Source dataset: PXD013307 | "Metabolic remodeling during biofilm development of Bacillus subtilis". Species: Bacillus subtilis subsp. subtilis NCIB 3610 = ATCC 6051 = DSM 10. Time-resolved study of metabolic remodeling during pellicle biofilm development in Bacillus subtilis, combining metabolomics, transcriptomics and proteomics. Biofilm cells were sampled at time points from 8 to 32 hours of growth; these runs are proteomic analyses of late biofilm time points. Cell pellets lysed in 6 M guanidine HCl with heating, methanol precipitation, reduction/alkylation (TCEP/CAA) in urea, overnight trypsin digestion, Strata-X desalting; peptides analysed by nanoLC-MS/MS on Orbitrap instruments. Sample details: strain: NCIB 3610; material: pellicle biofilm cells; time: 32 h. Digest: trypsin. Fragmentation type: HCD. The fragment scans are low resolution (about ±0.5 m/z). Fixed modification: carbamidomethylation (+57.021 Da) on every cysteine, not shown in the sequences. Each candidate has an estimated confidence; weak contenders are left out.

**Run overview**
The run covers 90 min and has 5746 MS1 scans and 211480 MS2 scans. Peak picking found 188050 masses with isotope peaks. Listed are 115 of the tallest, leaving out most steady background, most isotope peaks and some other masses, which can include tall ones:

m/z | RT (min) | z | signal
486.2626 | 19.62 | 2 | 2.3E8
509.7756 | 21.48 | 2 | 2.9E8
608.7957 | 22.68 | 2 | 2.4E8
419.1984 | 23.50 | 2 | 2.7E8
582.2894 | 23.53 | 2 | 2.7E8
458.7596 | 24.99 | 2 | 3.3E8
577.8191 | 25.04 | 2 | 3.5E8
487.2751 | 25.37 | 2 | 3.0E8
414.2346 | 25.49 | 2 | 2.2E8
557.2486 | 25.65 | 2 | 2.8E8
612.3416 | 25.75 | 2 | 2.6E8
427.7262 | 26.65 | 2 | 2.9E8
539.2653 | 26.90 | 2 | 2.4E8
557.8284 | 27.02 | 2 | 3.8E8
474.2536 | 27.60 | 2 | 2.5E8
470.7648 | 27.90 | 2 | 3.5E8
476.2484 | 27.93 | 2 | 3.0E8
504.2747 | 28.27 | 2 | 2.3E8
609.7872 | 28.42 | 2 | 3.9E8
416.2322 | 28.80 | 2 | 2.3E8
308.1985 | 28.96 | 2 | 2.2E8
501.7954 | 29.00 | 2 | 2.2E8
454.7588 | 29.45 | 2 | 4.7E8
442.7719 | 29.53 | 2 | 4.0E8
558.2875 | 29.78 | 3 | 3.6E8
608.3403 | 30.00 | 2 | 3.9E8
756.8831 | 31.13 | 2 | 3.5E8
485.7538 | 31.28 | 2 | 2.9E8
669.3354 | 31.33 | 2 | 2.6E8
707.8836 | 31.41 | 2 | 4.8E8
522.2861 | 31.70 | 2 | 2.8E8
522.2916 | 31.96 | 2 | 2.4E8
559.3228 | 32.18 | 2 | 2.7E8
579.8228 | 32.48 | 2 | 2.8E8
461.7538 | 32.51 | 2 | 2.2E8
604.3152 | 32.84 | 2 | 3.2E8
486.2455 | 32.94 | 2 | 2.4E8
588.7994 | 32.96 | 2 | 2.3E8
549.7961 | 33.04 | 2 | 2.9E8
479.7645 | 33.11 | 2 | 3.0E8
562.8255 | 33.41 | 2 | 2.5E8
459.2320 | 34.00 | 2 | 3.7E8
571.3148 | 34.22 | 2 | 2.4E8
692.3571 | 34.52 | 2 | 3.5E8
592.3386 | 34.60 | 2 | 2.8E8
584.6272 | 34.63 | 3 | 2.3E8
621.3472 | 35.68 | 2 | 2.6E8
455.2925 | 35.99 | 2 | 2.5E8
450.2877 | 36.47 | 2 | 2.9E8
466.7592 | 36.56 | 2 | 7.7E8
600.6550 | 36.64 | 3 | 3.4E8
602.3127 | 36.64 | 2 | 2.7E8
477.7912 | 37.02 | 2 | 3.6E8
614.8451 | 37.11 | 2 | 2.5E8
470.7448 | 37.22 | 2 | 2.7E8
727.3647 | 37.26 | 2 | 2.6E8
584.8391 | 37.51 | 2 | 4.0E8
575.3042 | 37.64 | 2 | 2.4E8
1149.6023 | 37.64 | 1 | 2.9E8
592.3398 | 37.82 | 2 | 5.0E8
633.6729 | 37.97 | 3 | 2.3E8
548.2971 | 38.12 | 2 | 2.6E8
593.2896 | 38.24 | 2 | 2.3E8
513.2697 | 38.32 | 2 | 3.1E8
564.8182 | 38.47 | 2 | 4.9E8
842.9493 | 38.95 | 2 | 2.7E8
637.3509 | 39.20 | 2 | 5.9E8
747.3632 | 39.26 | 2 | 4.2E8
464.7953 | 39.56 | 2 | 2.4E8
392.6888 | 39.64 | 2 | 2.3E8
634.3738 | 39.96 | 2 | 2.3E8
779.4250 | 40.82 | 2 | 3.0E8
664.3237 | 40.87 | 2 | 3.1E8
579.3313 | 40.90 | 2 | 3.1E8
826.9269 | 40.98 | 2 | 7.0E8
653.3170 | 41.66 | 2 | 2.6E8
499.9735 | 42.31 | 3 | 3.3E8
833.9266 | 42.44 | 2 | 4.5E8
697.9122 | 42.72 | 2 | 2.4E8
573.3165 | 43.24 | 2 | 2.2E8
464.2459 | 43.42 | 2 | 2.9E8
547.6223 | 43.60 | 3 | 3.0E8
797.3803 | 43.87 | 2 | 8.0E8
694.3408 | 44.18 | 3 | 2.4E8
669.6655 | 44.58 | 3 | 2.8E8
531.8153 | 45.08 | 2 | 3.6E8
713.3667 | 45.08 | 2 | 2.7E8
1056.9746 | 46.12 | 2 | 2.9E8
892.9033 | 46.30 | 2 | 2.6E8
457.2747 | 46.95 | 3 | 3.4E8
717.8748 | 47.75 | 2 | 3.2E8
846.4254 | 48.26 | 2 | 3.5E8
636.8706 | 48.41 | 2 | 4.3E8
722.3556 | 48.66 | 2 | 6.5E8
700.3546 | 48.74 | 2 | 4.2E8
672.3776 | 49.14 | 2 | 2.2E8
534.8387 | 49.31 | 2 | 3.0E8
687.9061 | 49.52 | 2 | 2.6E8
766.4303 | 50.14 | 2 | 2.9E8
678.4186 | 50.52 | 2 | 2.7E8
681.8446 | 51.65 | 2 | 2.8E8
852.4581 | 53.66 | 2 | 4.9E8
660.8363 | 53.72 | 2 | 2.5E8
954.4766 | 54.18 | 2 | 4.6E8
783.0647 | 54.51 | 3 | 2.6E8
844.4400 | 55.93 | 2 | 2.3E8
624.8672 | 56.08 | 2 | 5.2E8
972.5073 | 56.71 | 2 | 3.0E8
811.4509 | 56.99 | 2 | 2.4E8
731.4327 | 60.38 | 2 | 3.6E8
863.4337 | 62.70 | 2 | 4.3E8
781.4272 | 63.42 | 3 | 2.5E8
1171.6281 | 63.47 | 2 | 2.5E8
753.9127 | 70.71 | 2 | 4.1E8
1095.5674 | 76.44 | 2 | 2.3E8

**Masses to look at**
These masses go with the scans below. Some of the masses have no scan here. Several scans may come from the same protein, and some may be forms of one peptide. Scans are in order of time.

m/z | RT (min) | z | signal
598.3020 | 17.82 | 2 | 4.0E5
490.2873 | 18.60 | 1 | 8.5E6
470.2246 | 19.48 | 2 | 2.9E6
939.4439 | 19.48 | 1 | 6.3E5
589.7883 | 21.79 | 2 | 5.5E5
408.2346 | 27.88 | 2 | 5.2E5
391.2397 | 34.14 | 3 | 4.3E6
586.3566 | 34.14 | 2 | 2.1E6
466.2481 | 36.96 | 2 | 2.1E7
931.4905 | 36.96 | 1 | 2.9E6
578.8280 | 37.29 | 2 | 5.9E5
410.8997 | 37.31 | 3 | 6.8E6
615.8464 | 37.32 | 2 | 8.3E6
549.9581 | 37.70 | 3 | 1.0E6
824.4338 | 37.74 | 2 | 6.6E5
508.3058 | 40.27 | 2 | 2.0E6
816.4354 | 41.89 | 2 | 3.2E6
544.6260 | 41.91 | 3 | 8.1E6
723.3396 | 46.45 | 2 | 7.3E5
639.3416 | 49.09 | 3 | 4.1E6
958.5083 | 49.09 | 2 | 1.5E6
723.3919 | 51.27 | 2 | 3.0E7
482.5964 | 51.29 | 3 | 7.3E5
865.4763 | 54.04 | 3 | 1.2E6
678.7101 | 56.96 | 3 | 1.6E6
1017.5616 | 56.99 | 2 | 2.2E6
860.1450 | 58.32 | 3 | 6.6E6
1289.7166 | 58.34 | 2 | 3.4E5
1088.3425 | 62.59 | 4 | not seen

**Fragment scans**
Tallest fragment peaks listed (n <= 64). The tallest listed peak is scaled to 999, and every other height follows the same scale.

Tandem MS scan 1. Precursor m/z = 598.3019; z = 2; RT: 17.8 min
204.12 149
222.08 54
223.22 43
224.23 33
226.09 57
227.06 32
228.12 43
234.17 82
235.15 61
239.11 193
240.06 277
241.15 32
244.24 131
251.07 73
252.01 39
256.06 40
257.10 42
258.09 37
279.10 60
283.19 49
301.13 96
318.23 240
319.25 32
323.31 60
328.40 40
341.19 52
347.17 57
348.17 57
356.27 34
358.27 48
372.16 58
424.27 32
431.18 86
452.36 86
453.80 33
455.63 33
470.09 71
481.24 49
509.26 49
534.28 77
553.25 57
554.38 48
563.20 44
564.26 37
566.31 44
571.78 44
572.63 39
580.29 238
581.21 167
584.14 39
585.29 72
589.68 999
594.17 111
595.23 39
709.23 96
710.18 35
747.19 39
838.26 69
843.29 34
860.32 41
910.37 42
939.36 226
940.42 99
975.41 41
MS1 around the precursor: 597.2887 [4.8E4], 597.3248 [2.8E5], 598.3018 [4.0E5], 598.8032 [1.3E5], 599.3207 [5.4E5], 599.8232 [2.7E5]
Assignment: QKTEDYINGK
Estimated confidence: near certain
Protein: Phosphate import ATP-binding protein PstB 2 (pstB2, P46341)
Fragment annotation:
204.12 y2
239.11 b2-H2O
240.06 b2-NH3
257.10 b2
301.13 y3-NH3
318.23 y3
341.19 b3-NH3
358.27 b3
431.18 y4
584.14 b5-H2O
589.68 parent-H2O²⁺
594.17 y5
595.23 y5+i
709.23 y6
710.18 y6+i
747.19 b6-H2O
838.26 y7
860.32 b7-H2O
939.36 y8
940.42 y8+i
975.41 b8-NH3

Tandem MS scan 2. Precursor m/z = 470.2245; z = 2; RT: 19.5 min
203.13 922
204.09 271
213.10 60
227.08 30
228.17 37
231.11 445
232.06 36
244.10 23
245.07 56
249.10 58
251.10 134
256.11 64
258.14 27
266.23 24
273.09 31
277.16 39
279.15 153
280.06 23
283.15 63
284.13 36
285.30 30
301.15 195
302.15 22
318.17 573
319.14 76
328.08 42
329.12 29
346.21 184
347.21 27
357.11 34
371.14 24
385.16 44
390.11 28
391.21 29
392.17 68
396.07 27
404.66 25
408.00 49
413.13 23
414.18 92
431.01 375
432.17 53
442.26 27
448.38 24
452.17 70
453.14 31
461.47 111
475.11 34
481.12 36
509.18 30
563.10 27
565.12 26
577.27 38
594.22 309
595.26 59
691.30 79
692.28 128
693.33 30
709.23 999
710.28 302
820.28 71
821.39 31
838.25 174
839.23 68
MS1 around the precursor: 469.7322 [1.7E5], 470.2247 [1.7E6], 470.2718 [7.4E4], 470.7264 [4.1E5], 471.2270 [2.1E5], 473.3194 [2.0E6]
Against scan 1, this peptide measures about 256.15 Da lighter. Recurring here: scan 1's y3, y4, y5, y6 and y7.
Assignment: TEDYINGK
Estimated confidence: near certain
Protein: Phosphate import ATP-binding protein PstB 2 (pstB2, P46341)
Fragment annotation:
203.13 a2
213.10 b2-H2O
231.11 b2
301.15 y3-NH3
318.17 y3
328.08 b3-H2O
346.21 b3
414.18 y4-NH3
431.01 y4
432.17 y4+i
461.47 parent-H2O²⁺
509.18 b4
577.27 y5-NH3
594.22 y5
595.26 y5+i
691.30 y6-H2O
692.28 y6-NH3
693.33 y6-NH3+i
709.23 y6
710.28 y6+i
820.28 y7-H2O
838.25 y7
839.23 y7+i

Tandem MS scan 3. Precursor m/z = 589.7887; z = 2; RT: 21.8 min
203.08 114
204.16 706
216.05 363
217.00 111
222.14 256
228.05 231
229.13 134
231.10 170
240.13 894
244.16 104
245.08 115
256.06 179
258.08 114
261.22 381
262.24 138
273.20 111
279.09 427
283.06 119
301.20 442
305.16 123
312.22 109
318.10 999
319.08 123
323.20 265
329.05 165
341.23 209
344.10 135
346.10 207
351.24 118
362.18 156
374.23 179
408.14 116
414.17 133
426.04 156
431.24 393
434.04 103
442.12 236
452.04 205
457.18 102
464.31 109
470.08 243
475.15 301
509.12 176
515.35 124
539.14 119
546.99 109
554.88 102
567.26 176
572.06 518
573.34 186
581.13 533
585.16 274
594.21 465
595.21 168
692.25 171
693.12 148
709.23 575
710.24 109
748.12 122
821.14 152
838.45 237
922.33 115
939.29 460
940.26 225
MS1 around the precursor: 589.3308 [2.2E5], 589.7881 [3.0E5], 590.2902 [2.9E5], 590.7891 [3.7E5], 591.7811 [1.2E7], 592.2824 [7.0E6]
Relative to scan 1, this peptide measures about 17.03 Da lighter. Recurring here: scan 1's y2, y3, y4, y5, y6, y7 and y8. Shifted by that mass: scan 1's b2 to 240.13, b3 to 341.23.
Assignment: [Gln->pyro-Glu]-QKTEDYINGK
Estimated confidence: near certain
Protein: Phosphate import ATP-binding protein PstB 2 (pstB2, P46341)
Fragment annotation:
204.16 y2
222.14 b2-H2O
240.13 b2
318.10 y3
323.20 b3-H2O
341.23 b3
414.17 y4-NH3
431.24 y4
442.12 a4
452.04 b4-H2O
470.08 b4
567.26 b5-H2O
581.13 parent-H2O²⁺
585.16 b5
594.21 y5
595.21 y5+i
709.23 y6
710.24 y6+i
748.12 b6
838.45 y7
939.29 y8
940.26 y8+i

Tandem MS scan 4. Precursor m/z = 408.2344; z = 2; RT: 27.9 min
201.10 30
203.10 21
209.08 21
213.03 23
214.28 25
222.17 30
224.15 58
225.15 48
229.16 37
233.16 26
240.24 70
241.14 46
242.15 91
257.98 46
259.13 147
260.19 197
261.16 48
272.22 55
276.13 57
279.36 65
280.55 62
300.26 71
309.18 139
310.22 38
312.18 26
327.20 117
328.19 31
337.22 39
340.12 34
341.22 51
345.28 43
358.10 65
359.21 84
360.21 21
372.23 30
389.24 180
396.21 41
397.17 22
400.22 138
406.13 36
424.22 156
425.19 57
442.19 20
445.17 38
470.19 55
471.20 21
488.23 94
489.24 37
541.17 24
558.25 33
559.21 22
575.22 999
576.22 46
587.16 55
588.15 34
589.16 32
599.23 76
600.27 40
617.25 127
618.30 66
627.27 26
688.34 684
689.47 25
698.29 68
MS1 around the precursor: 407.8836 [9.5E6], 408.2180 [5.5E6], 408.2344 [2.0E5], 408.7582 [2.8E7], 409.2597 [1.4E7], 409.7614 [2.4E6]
Assignment: none found

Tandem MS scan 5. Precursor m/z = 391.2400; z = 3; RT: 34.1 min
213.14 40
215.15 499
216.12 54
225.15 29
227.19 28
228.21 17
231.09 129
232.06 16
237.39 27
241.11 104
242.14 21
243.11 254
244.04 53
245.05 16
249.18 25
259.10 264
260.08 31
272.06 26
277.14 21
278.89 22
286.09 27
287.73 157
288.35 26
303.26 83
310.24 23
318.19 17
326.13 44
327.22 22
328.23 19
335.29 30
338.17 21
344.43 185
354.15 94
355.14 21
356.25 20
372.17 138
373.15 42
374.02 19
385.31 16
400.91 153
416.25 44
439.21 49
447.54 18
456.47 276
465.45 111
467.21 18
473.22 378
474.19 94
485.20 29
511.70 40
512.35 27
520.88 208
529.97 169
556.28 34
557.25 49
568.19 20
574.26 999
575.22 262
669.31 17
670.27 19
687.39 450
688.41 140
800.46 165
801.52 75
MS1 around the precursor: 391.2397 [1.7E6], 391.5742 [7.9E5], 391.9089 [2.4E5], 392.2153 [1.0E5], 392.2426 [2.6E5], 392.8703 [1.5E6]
Assignment: IEELITGLKR
Estimated confidence: near certain
Protein: Phosphate import ATP-binding protein PstB 2 (pstB2, P46341)
Fragment annotation:
215.15 a2
225.15 b2-H2O
243.11 b2
286.09 y2-NH3
287.73 y5²⁺
303.26 y2
344.43 y6²⁺
354.15 b3-H2O
355.14 b3-H2O+i
372.17 b3
373.15 b3+i
400.91 y7²⁺
416.25 y3
456.47 y8-H2O²⁺
465.45 y8²⁺
473.22 y4
474.19 y4+i
485.20 b4
520.88 y9-H2O²⁺
529.97 y9²⁺
556.28 y5-H2O
557.25 y5-NH3
574.26 y5
575.22 y5+i
687.39 y6
688.41 y6+i
800.46 y7
801.52 y7+i

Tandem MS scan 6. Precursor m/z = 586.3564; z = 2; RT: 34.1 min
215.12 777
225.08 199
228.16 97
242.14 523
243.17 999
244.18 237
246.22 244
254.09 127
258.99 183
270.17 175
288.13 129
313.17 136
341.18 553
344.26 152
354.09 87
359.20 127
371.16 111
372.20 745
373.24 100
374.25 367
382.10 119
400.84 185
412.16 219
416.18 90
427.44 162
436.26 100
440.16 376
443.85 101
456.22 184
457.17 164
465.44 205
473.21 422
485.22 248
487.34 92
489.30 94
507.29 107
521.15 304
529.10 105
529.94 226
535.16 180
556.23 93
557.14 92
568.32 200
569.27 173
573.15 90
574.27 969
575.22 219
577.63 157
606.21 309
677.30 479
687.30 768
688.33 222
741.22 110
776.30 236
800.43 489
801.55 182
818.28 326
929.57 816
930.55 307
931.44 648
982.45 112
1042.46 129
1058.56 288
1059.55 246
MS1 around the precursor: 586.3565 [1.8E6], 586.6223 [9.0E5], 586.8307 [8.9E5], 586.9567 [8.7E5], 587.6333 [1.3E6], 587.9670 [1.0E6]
The same neutral mass as scan 5, at another charge and at about the same time. The peaks in common include that scan's y3, y4, y5, y6, y7, y7²⁺, y8²⁺ and y9²⁺.
Assignment: IEELITGLKR
Estimated confidence: near certain
Protein: Phosphate import ATP-binding protein PstB 2 (pstB2, P46341)
Fragment annotation:
215.12 a2
225.08 b2-H2O
243.17 b2
344.26 a3 or y6²⁺
354.09 b3-H2O
372.20 b3
373.24 b3+i
400.84 y7²⁺
416.18 y3
456.22 y4-NH3 or y8-H2O²⁺
465.44 y8²⁺
473.21 y4
485.22 b4
529.94 y9²⁺
574.27 y5
575.22 y5+i
577.63 parent-H2O²⁺
687.30 y6
688.33 y6+i
800.43 y7
801.55 y7+i
929.57 y8
930.55 y8+i
1058.56 y9
1059.55 y9+i

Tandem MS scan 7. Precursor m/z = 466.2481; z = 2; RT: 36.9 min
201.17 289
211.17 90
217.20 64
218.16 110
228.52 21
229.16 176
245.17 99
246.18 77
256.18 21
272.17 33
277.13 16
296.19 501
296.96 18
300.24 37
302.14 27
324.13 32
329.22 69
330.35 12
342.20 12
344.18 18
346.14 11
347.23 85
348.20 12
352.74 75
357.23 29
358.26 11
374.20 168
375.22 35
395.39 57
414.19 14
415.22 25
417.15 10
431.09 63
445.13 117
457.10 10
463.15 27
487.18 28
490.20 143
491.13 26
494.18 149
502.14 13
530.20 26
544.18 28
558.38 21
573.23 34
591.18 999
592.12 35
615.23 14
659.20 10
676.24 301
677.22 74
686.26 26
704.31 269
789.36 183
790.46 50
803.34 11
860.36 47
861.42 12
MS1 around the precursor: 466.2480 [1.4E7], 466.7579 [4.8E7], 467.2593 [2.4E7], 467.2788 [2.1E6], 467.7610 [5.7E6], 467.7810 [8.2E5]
Assignment: AALWDEVK
Estimated confidence: near certain
Protein: Phosphate import ATP-binding protein PstB 2 (pstB2, P46341)
Fragment annotation:
229.16 y2-NH3
246.18 y2
256.18 b3
357.23 y3-H2O
375.22 y3
490.20 y4
491.13 y4+i
676.24 y5
677.22 y5+i
686.26 b6
789.36 y6
790.46 y6+i
860.36 y7
861.42 y7+i

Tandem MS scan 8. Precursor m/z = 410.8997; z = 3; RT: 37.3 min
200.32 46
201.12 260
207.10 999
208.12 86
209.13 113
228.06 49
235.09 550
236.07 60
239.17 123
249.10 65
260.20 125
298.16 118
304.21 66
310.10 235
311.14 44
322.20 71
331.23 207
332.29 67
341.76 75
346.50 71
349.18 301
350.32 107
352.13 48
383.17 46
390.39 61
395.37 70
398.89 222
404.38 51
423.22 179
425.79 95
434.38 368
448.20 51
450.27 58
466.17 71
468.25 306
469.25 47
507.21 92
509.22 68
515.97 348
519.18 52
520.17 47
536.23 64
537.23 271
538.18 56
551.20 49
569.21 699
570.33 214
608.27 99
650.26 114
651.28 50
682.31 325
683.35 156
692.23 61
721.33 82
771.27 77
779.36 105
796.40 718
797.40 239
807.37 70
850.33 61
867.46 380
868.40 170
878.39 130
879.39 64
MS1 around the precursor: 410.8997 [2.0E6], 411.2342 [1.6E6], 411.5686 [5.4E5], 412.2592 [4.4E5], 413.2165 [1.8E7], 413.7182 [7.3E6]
Assignment: SIYANITHALK
Estimated confidence: near certain
Protein: Phosphate import ATP-binding protein PstB 2 (pstB2, P46341)
Fragment annotation:
201.12 b2
235.09 y4²⁺
260.20 y2
331.23 y3
341.76 y6²⁺
398.89 y7²⁺
434.38 y8²⁺
450.27 y4-H2O
468.25 y4
469.25 y4+i
515.97 y9²⁺
569.21 y5
570.33 y5+i
682.31 y6
683.35 y6+i
779.36 y7-NH3
796.40 y7
797.40 y7+i
867.46 y8
868.40 y8+i

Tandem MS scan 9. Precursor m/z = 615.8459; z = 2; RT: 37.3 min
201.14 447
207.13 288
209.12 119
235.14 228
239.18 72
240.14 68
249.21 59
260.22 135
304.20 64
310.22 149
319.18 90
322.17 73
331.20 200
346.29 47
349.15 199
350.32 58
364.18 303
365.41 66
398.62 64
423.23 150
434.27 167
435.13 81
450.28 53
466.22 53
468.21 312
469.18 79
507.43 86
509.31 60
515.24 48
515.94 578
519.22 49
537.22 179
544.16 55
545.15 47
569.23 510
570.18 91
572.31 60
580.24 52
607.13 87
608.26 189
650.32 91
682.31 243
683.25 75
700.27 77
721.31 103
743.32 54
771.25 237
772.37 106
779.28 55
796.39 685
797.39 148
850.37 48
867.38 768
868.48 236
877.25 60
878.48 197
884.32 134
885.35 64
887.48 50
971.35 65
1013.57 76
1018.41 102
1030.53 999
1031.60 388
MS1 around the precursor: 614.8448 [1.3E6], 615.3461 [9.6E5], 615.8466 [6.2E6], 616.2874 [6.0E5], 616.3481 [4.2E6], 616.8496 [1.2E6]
The same neutral mass as scan 8, in a different charge state and at about the same time. The peaks in common include scan 8's y3, y4, y5, y6, y7, y8, y8²⁺ and y9²⁺.
Assignment: SIYANITHALK
Estimated confidence: near certain
Protein: Phosphate import ATP-binding protein PstB 2 (pstB2, P46341)
Fragment annotation:
201.14 b2
260.22 y2
331.20 y3
346.29 b3-H2O
364.18 b3
434.27 y8²⁺
450.28 y4-H2O
468.21 y4
469.18 y4+i
515.94 y9²⁺
569.23 y5
570.18 y5+i
572.31 y10²⁺
607.13 parent-H2O²⁺
682.31 y6
683.25 y6+i
796.39 y7
797.39 y7+i
850.37 y8-NH3
867.38 y8
868.48 y8+i
971.35 b9
1013.57 y9-NH3
1030.53 y9
1031.60 y9+i

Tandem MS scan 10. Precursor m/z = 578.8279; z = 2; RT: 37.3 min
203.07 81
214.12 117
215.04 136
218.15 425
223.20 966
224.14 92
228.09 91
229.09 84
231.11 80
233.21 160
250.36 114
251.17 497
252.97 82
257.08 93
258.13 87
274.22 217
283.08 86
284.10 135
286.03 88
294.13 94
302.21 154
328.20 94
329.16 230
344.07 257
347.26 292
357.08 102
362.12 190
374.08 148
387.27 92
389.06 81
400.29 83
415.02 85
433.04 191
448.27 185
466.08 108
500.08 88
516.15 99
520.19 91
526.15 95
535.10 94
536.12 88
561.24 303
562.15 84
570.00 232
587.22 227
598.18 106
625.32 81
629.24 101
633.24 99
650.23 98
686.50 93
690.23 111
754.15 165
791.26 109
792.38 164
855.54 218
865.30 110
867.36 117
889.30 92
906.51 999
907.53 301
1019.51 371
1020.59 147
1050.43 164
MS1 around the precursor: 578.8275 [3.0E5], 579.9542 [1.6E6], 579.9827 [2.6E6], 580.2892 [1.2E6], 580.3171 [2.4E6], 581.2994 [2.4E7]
Assignment: HINYLEIVR
Estimated confidence: near certain
Protein: UPF0053 protein YrkA (yrkA, P54428)
Fragment annotation:
223.20 a2
233.21 b2-H2O
251.17 b2
274.22 y2
347.26 b3-H2O
387.27 y3
570.00 parent-H2O²⁺
792.38 y6
906.51 y7
907.53 y7+i
1019.51 y8
1020.59 y8+i

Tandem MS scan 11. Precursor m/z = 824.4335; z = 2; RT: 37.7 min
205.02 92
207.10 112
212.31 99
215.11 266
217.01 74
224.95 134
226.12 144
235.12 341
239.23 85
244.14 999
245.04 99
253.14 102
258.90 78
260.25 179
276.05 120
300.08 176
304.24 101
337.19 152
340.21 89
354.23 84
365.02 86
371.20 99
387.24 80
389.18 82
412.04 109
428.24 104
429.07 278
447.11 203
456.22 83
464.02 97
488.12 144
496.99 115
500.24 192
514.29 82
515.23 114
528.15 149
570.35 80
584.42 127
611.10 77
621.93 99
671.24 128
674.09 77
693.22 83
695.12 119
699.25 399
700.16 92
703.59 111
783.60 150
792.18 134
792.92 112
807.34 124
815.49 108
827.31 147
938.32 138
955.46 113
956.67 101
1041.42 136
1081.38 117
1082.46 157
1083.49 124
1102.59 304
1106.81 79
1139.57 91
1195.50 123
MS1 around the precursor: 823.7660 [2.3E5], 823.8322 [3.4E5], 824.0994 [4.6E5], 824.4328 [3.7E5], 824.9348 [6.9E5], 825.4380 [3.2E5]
Assignment: EIGM[Oxidation]VFQKPNPFPK
Estimated confidence: near certain
Protein: Phosphate import ATP-binding protein PstB 2 (pstB2, P46341)
Fragment annotation:
215.11 a2
224.95 b2-H2O
226.12 y2-H2O
244.14 y2
300.08 b3
429.07 b4-H2O
447.11 b4
488.12 y4
528.15 b5-H2O
693.22 b6
699.25 y6
700.16 y6+i
703.59 y12²⁺
815.49 parent-H2O²⁺
827.31 y7
955.46 y8
1102.59 y9

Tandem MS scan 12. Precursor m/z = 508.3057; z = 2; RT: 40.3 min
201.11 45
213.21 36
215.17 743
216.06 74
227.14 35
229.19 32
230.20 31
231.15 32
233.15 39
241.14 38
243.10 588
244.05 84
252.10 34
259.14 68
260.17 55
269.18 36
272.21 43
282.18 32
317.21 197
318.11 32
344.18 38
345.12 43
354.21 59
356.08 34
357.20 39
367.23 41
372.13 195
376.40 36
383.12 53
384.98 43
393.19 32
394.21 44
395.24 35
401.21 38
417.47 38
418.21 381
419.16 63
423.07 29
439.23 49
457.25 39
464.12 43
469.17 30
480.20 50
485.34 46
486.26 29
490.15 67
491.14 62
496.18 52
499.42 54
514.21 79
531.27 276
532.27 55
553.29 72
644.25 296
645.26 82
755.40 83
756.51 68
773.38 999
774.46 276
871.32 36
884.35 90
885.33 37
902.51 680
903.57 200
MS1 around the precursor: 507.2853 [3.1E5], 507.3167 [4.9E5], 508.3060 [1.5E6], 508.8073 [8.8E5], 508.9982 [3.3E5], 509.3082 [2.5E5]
Compared with scan 5, the neutral mass is about 156.10 Da lighter. Recurring here: scan 5's b2, b3 and b4. Moved by the same mass: scan 5's y3 to 260.17 (y2 here), y4 to 317.21 (y3 here), y5 to 418.21 (y4 here), y6 to 531.27 (y5 here), y7 to 644.25 (y6 here).
Assignment: IEELITGLK
Estimated confidence: near certain
Protein: Phosphate import ATP-binding protein PstB 2 (pstB2, P46341)
Fragment annotation:
215.17 a2
243.10 b2
260.17 y2
317.21 y3
344.18 a3
354.21 b3-H2O
372.13 b3
401.21 y4-NH3
418.21 y4
419.16 y4+i
457.25 a4
485.34 b4
531.27 y5
532.27 y5+i
644.25 y6
645.26 y6+i
755.40 y7-H2O
773.38 y7
774.46 y7+i
902.51 y8
903.57 y8+i

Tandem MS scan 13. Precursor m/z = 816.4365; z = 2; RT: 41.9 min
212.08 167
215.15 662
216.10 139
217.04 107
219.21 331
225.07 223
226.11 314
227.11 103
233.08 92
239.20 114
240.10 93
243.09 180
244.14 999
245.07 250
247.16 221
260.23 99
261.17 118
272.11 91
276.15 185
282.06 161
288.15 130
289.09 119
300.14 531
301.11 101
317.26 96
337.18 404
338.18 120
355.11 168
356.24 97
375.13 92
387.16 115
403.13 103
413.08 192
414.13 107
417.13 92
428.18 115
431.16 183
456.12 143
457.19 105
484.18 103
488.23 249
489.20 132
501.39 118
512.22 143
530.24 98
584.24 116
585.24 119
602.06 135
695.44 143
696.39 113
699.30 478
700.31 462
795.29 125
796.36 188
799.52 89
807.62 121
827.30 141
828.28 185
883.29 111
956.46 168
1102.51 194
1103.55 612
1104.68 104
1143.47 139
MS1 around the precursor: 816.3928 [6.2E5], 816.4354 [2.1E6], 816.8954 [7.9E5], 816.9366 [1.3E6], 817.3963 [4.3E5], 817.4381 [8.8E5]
Against scan 11, this peptide measures about 15.99 Da lighter. The peaks in common include that scan's b3, y2, y4, y6, y7 and y9. Shifted by that mass, divided by the ion's charge: scan 11's b4 to 431.16, y12²⁺ to 695.44.
Assignment: EIGMVFQKPNPFPK
Estimated confidence: near certain
Protein: Phosphate import ATP-binding protein PstB 2 (pstB2, P46341)
Fragment annotation:
215.15 a2
225.07 b2-H2O
226.11 y2-H2O
243.09 b2
244.14 y2
272.11 a3
282.06 b3-H2O
300.14 b3
403.13 a4
413.08 b4-H2O
431.16 b4
488.23 y4
512.22 b5-H2O
530.24 b5
584.24 y5-H2O
585.24 y5-NH3
695.44 y12²⁺
699.30 y6
807.62 parent-H2O²⁺
827.30 y7
1102.51 y9

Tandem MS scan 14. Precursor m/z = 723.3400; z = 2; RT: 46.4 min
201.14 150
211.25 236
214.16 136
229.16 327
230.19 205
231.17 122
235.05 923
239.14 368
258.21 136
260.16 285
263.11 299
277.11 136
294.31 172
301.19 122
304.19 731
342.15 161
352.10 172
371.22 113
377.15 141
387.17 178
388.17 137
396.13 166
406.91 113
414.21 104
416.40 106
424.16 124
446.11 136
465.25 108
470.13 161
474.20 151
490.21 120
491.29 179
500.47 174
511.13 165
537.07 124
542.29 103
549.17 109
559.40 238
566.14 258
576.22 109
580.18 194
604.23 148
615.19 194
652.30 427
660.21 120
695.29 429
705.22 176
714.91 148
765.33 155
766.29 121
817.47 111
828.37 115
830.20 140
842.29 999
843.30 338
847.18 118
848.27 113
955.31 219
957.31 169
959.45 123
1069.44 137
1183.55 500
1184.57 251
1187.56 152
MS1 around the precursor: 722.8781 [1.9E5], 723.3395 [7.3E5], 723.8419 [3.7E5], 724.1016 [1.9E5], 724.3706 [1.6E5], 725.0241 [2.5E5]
Assignment: YVNNIFEFDER
Estimated confidence: near certain
Protein: UPF0053 protein YrkA (yrkA, P54428)
Fragment annotation:
235.05 a2
263.11 b2
304.19 y2
377.15 b3
474.20 b4-NH3
491.29 b4
549.17 y4-NH3
566.14 y4
604.23 b5
695.29 y5
842.29 y6
843.30 y6+i
955.31 y7
1069.44 y8
1183.55 y9
1184.57 y9+i

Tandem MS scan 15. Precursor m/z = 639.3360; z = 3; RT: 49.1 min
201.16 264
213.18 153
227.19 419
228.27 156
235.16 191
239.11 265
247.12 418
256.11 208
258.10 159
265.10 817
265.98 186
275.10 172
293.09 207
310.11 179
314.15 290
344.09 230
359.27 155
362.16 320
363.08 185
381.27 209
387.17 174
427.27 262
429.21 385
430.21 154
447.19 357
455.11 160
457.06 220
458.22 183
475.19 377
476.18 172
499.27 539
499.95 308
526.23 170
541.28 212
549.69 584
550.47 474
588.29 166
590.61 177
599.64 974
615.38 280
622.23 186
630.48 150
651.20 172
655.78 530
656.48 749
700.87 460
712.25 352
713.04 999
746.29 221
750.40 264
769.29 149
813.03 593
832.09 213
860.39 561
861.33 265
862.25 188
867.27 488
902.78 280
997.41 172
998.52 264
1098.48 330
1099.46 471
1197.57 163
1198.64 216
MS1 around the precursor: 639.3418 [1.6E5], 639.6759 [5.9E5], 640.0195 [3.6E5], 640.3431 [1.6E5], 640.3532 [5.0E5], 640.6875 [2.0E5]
Assignment: EYSIIIVTHNMQQALR
Estimated confidence: very likely
Protein: Phosphate import ATP-binding protein PstB 2 (pstB2, P46341)
Fragment annotation:
265.10 a2
275.10 b2-H2O
293.09 b2
359.27 y3
362.16 b3-H2O
475.19 b4-H2O or y12³⁺
499.27 y8²⁺
549.69 y9²⁺
588.29 b5-H2O
599.64 y10²⁺
615.38 y5
651.20 b11²⁺
655.78 y11²⁺
712.25 y12²⁺
746.29 y6
769.29 y13²⁺
860.39 y7
861.33 y7+i
997.41 y8
1098.48 y9
1197.57 y10

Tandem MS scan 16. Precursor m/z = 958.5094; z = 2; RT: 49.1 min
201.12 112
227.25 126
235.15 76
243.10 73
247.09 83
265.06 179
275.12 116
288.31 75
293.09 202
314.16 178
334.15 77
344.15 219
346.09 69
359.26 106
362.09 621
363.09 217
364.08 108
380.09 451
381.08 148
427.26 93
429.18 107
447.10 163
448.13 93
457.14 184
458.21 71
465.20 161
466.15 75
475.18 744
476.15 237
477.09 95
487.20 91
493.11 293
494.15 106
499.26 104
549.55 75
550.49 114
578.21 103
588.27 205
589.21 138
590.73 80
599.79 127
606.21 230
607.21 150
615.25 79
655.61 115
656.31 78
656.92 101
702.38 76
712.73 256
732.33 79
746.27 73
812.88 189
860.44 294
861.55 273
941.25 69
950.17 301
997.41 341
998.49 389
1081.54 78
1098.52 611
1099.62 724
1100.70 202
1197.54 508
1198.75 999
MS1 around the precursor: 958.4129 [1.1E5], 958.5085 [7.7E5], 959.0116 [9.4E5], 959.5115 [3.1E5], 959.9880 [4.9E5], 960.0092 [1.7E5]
The same neutral mass as scan 15, at another charge and at about the same time. Shared peaks include that scan's y3, y5, y6, y7, y8, y8²⁺, y9 and y10.
Assignment: EYSIIIVTHNMQQALR
Estimated confidence: near certain
Protein: Phosphate import ATP-binding protein PstB 2 (pstB2, P46341)
Fragment annotation:
265.06 a2
275.12 b2-H2O
288.31 y2
293.09 b2
359.26 y3
362.09 b3-H2O
363.09 b3-H2O+i
380.09 b3
381.08 b3+i
465.20 a4
475.18 b4-H2O
476.15 b4-H2O+i
487.20 y4
493.11 b4
494.15 b4+i
499.26 y8²⁺
578.21 a5
588.27 b5-H2O
606.21 b5
615.25 y5
656.31 y11²⁺
702.38 b6-NH3
746.27 y6
860.44 y7
997.41 y8
1081.54 y9-NH3
1098.52 y9
1197.54 y10

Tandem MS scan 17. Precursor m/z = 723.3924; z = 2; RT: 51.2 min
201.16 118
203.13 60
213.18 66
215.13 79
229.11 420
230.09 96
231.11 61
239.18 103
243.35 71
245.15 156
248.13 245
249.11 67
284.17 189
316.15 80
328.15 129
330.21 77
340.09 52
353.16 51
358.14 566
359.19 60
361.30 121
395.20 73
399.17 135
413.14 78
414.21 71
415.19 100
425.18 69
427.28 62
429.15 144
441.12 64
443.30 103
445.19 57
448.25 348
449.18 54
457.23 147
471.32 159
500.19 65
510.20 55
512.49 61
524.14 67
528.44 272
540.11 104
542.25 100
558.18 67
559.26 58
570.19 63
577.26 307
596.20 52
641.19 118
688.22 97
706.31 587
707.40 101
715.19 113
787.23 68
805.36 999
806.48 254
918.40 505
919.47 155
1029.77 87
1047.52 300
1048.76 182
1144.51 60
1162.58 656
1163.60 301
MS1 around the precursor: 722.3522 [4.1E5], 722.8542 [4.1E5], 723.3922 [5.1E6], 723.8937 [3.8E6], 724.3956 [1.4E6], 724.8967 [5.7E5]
Assignment: AVLDEIVEESLTK
Estimated confidence: near certain
Protein: Phosphate import ATP-binding protein PstB 2 (pstB2, P46341)
Fragment annotation:
248.13 y2
284.17 b3
361.30 y3
399.17 b4
448.25 y4
449.18 y4+i
500.19 a5
510.20 b5-H2O
577.26 y5
641.19 b6
688.22 y6-H2O or y12²⁺
706.31 y6
707.40 y6+i
805.36 y7
806.48 y7+i
918.40 y8
919.47 y8+i
1047.52 y9
1144.51 y10-H2O
1162.58 y10
1163.60 y10+i

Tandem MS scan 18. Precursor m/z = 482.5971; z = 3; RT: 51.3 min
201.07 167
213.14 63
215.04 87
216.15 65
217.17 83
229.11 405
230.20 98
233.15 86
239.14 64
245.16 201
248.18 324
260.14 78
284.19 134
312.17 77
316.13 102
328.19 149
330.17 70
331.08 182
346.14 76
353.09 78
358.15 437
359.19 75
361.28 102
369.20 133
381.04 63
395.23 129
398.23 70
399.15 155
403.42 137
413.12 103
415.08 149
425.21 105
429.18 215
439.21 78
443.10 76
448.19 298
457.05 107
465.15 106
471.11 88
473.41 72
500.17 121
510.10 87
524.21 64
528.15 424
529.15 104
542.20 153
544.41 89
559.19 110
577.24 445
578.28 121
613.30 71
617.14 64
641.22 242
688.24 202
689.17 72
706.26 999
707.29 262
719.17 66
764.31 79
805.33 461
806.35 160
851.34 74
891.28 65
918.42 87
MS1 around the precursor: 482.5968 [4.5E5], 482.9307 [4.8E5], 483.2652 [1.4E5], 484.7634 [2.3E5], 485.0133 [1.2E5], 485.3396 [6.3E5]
Same neutral mass as scan 17, at another charge and at about the same time. Shared peaks include that scan's b4, y2, y3, y4, y5, y6, y7 and y8.
Assignment: AVLDEIVEESLTK
Estimated confidence: near certain
Protein: Phosphate import ATP-binding protein PstB 2 (pstB2, P46341)
Fragment annotation:
248.18 y2
284.19 b3
312.17 b6-H2O²⁺
361.28 y3
381.04 b4-H2O
399.15 b4
403.42 y7²⁺
448.19 y4
500.17 a5 or b9²⁺
510.10 b5-H2O
524.21 y9²⁺
528.15 b5
529.15 b5+i
559.19 y5-H2O
577.24 y5
578.28 y5+i
641.22 b6 or b12-H2O²⁺
688.24 y6-H2O or y12²⁺
706.26 y6
707.29 y6+i
805.33 y7
806.35 y7+i
851.34 b8-H2O
918.42 y8

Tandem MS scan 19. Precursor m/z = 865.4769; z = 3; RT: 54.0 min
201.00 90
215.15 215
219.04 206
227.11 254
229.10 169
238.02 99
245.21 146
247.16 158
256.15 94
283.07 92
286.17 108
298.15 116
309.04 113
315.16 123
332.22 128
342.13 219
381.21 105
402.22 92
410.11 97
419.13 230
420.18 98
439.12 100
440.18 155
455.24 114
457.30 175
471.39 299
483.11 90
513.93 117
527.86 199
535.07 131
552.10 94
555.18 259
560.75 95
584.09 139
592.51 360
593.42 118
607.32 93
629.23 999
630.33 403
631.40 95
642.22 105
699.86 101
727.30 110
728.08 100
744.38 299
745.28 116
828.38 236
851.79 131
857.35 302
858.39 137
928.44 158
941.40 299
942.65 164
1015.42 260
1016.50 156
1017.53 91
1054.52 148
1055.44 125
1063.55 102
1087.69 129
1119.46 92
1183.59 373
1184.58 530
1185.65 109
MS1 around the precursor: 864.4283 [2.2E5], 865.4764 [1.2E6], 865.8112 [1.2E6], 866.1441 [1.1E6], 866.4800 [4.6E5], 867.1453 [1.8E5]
Assignment: TLAM[Oxidation]KPAVLLLDEPASALDPISNAK
Estimated confidence: near certain
Protein: Phosphate import ATP-binding protein PstB 2 (pstB2, P46341)
Fragment annotation:
201.00 y2-NH3
215.15 b2
286.17 b3
315.16 y6²⁺ or y3-NH3
332.22 y3
419.13 y4
471.39 b9²⁺
527.86 b10²⁺
592.51 y12²⁺
629.23 y6
630.33 y6+i
727.30 y7-NH3
744.38 y7
745.28 y7+i
828.38 b8
857.35 y8
858.39 y8+i
928.44 y9
941.40 b9
1015.42 y10
1016.50 y10+i
1054.52 b10
1055.44 b10+i
1183.59 y12

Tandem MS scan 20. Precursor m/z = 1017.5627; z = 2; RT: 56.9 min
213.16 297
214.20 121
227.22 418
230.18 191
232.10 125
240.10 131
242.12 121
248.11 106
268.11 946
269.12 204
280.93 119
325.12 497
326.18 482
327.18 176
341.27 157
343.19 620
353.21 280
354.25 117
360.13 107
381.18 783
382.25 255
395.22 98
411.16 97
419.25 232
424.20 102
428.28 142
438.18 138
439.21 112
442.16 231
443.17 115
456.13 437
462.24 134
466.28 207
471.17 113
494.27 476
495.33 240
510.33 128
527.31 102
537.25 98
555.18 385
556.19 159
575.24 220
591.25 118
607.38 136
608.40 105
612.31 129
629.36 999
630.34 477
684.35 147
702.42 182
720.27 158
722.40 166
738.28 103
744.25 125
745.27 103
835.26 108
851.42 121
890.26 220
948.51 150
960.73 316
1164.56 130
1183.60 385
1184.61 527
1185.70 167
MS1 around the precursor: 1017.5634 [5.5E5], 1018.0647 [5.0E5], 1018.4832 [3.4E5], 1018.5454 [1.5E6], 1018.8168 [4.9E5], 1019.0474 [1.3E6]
Against scan 19, this peptide measures about 560.30 Da lighter. Shared peaks include scan 19's y4, y6, y7 and y12. Moved by the same mass: scan 19's b8 to 268.11 (b3 here), b9 to 381.18 (b4 here), b10 to 494.27 (b5 here).
Assignment: PAVLLLDEPASALDPISNAK
Estimated confidence: near certain
Protein: Phosphate import ATP-binding protein PstB 2 (pstB2, P46341)
Fragment annotation:
240.10 a3
268.11 b3
353.21 a4
381.18 b4
382.25 b4+i
419.25 y4
466.28 a5
494.27 b5
607.38 b6
612.31 y6-NH3
629.36 y6
630.34 y6+i
722.40 b7
744.25 y7
851.42 b8
948.51 b9
1183.60 y12

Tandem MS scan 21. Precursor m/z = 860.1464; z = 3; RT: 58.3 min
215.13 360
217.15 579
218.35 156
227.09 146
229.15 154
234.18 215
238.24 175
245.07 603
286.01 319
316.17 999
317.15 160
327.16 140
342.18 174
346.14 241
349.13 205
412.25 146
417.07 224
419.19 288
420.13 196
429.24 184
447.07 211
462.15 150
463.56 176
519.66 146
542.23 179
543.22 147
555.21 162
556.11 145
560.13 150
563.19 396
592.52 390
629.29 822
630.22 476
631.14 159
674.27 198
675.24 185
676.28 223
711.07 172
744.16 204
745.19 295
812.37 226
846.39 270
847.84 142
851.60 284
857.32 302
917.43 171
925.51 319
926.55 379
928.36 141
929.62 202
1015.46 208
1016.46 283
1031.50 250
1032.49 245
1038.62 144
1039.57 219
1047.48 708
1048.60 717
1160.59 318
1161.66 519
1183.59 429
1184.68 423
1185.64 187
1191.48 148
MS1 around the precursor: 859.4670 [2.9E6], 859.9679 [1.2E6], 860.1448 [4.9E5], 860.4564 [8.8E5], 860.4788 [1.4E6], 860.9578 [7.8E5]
Compared with scan 19, this peptide measures about 15.99 Da lighter. The peaks in common include scan 19's b3, y4, y6, y8, y9, y10, y12 and y12²⁺. Moved by the same mass: that scan's b8 to 812.37, b9 to 925.51, b10 to 1038.62.
Assignment: TLAMKPAVLLLDEPASALDPISNAK
Estimated confidence: near certain
Protein: Phosphate import ATP-binding protein PstB 2 (pstB2, P46341)
Fragment annotation:
215.13 b2
286.01 b3
417.07 b4
419.19 y4
429.24 y8²⁺
592.52 y12²⁺
629.29 y6
812.37 b8
857.32 y8
925.51 b9
928.36 y9
1015.46 y10
1038.62 b10
1183.59 y12

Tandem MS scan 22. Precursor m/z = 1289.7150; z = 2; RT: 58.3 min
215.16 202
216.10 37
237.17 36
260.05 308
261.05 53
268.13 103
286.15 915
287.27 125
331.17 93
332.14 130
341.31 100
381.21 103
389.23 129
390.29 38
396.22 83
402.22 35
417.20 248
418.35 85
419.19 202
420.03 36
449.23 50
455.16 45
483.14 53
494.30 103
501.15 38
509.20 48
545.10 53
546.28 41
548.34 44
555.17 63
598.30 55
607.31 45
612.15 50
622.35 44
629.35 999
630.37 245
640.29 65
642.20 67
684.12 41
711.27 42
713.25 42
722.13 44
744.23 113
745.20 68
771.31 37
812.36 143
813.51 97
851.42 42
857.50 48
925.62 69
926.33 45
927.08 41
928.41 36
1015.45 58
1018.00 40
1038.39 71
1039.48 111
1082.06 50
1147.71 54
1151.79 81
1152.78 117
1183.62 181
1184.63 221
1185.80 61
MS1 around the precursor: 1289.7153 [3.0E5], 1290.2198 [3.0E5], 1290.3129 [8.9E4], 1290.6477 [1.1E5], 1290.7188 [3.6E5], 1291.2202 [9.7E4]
Same neutral mass as scan 21, at another charge and at about the same time. The peaks in common include that scan's b8, b9, y4, y6, y8, y9, y10 and y12.
Assignment: TLAMKPAVLLLDEPASALDPISNAK
Estimated confidence: near certain
Protein: Phosphate import ATP-binding protein PstB 2 (pstB2, P46341)
Fragment annotation:
215.16 b2
268.13 b3-H2O
286.15 b3
332.14 y3
389.23 a4
402.22 y4-NH3
417.20 b4
418.35 b4+i
419.19 y4
420.03 y4+i
629.35 y6
630.37 y6+i
642.20 b6
713.25 b7
744.23 y7
745.20 y7+i
812.36 b8
813.51 b8+i
857.50 y8
925.62 b9
928.41 y9
1015.45 y10
1151.79 b11
1183.62 y12

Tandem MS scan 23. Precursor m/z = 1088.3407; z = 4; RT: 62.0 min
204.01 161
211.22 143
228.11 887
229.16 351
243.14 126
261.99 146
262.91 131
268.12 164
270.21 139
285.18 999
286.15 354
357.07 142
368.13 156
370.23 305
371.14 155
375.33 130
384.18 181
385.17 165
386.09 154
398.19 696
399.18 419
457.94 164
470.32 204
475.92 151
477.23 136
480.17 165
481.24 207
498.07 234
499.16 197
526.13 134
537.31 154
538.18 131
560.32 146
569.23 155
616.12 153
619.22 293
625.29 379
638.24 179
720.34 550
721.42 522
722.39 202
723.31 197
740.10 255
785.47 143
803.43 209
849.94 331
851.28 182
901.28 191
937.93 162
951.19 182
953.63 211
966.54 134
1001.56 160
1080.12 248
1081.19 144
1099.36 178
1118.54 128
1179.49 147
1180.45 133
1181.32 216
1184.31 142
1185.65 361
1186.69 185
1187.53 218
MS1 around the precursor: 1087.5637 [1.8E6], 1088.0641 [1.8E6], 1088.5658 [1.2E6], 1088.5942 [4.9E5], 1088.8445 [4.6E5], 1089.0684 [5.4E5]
Assignment: no peptide assigned

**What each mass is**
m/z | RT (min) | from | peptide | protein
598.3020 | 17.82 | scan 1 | QKTEDYINGK | pstB2
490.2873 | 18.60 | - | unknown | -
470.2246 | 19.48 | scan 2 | TEDYINGK | pstB2
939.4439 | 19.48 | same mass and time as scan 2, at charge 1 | TEDYINGK | pstB2
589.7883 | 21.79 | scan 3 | [Gln->pyro-Glu]-QKTEDYINGK | pstB2
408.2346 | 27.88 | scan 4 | unknown | -
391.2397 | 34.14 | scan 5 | IEELITGLKR | pstB2
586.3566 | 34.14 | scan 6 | IEELITGLKR | pstB2
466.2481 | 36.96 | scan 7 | AALWDEVK | pstB2
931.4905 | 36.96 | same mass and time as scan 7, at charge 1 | AALWDEVK | pstB2
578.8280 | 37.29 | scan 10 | HINYLEIVR | yrkA
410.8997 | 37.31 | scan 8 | SIYANITHALK | pstB2
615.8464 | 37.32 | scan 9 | SIYANITHALK | pstB2
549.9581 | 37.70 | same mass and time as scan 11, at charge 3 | EIGM[Oxidation]VFQKPNPFPK | pstB2
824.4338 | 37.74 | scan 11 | EIGM[Oxidation]VFQKPNPFPK | pstB2
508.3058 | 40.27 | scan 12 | IEELITGLK | pstB2
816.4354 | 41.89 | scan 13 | EIGMVFQKPNPFPK | pstB2
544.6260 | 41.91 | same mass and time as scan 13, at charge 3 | EIGMVFQKPNPFPK | pstB2
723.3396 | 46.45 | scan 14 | YVNNIFEFDER | yrkA
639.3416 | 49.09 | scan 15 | EYSIIIVTHNMQQALR | pstB2
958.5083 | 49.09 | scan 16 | EYSIIIVTHNMQQALR | pstB2
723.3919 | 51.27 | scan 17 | AVLDEIVEESLTK | pstB2
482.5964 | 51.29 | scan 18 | AVLDEIVEESLTK | pstB2
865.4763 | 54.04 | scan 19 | TLAM[Oxidation]KPAVLLLDEPASALDPISNAK | pstB2
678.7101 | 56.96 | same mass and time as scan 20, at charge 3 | PAVLLLDEPASALDPISNAK | pstB2
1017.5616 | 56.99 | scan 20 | PAVLLLDEPASALDPISNAK | pstB2
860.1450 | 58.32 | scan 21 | TLAMKPAVLLLDEPASALDPISNAK | pstB2
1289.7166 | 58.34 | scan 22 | TLAMKPAVLLLDEPASALDPISNAK | pstB2
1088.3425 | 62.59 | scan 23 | unknown | -

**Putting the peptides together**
- Scans 1, 2, 3, 5, 6, 7, 8, 9, 11, 12, 13, 15, 16, 17, 18, 19, 20, 21 and 22: 11 peptides of Phosphate import ATP-binding protein PstB 2 (pstB2, P46341). These scans cover residues 104-128, 136-156, 179-229 and 258-267 of its 269 residues.
- Scans 10 and 14: 2 peptides of UPF0053 protein YrkA (yrkA, P54428). These scans cover residues 204-214 and 423-431 of its 434 residues.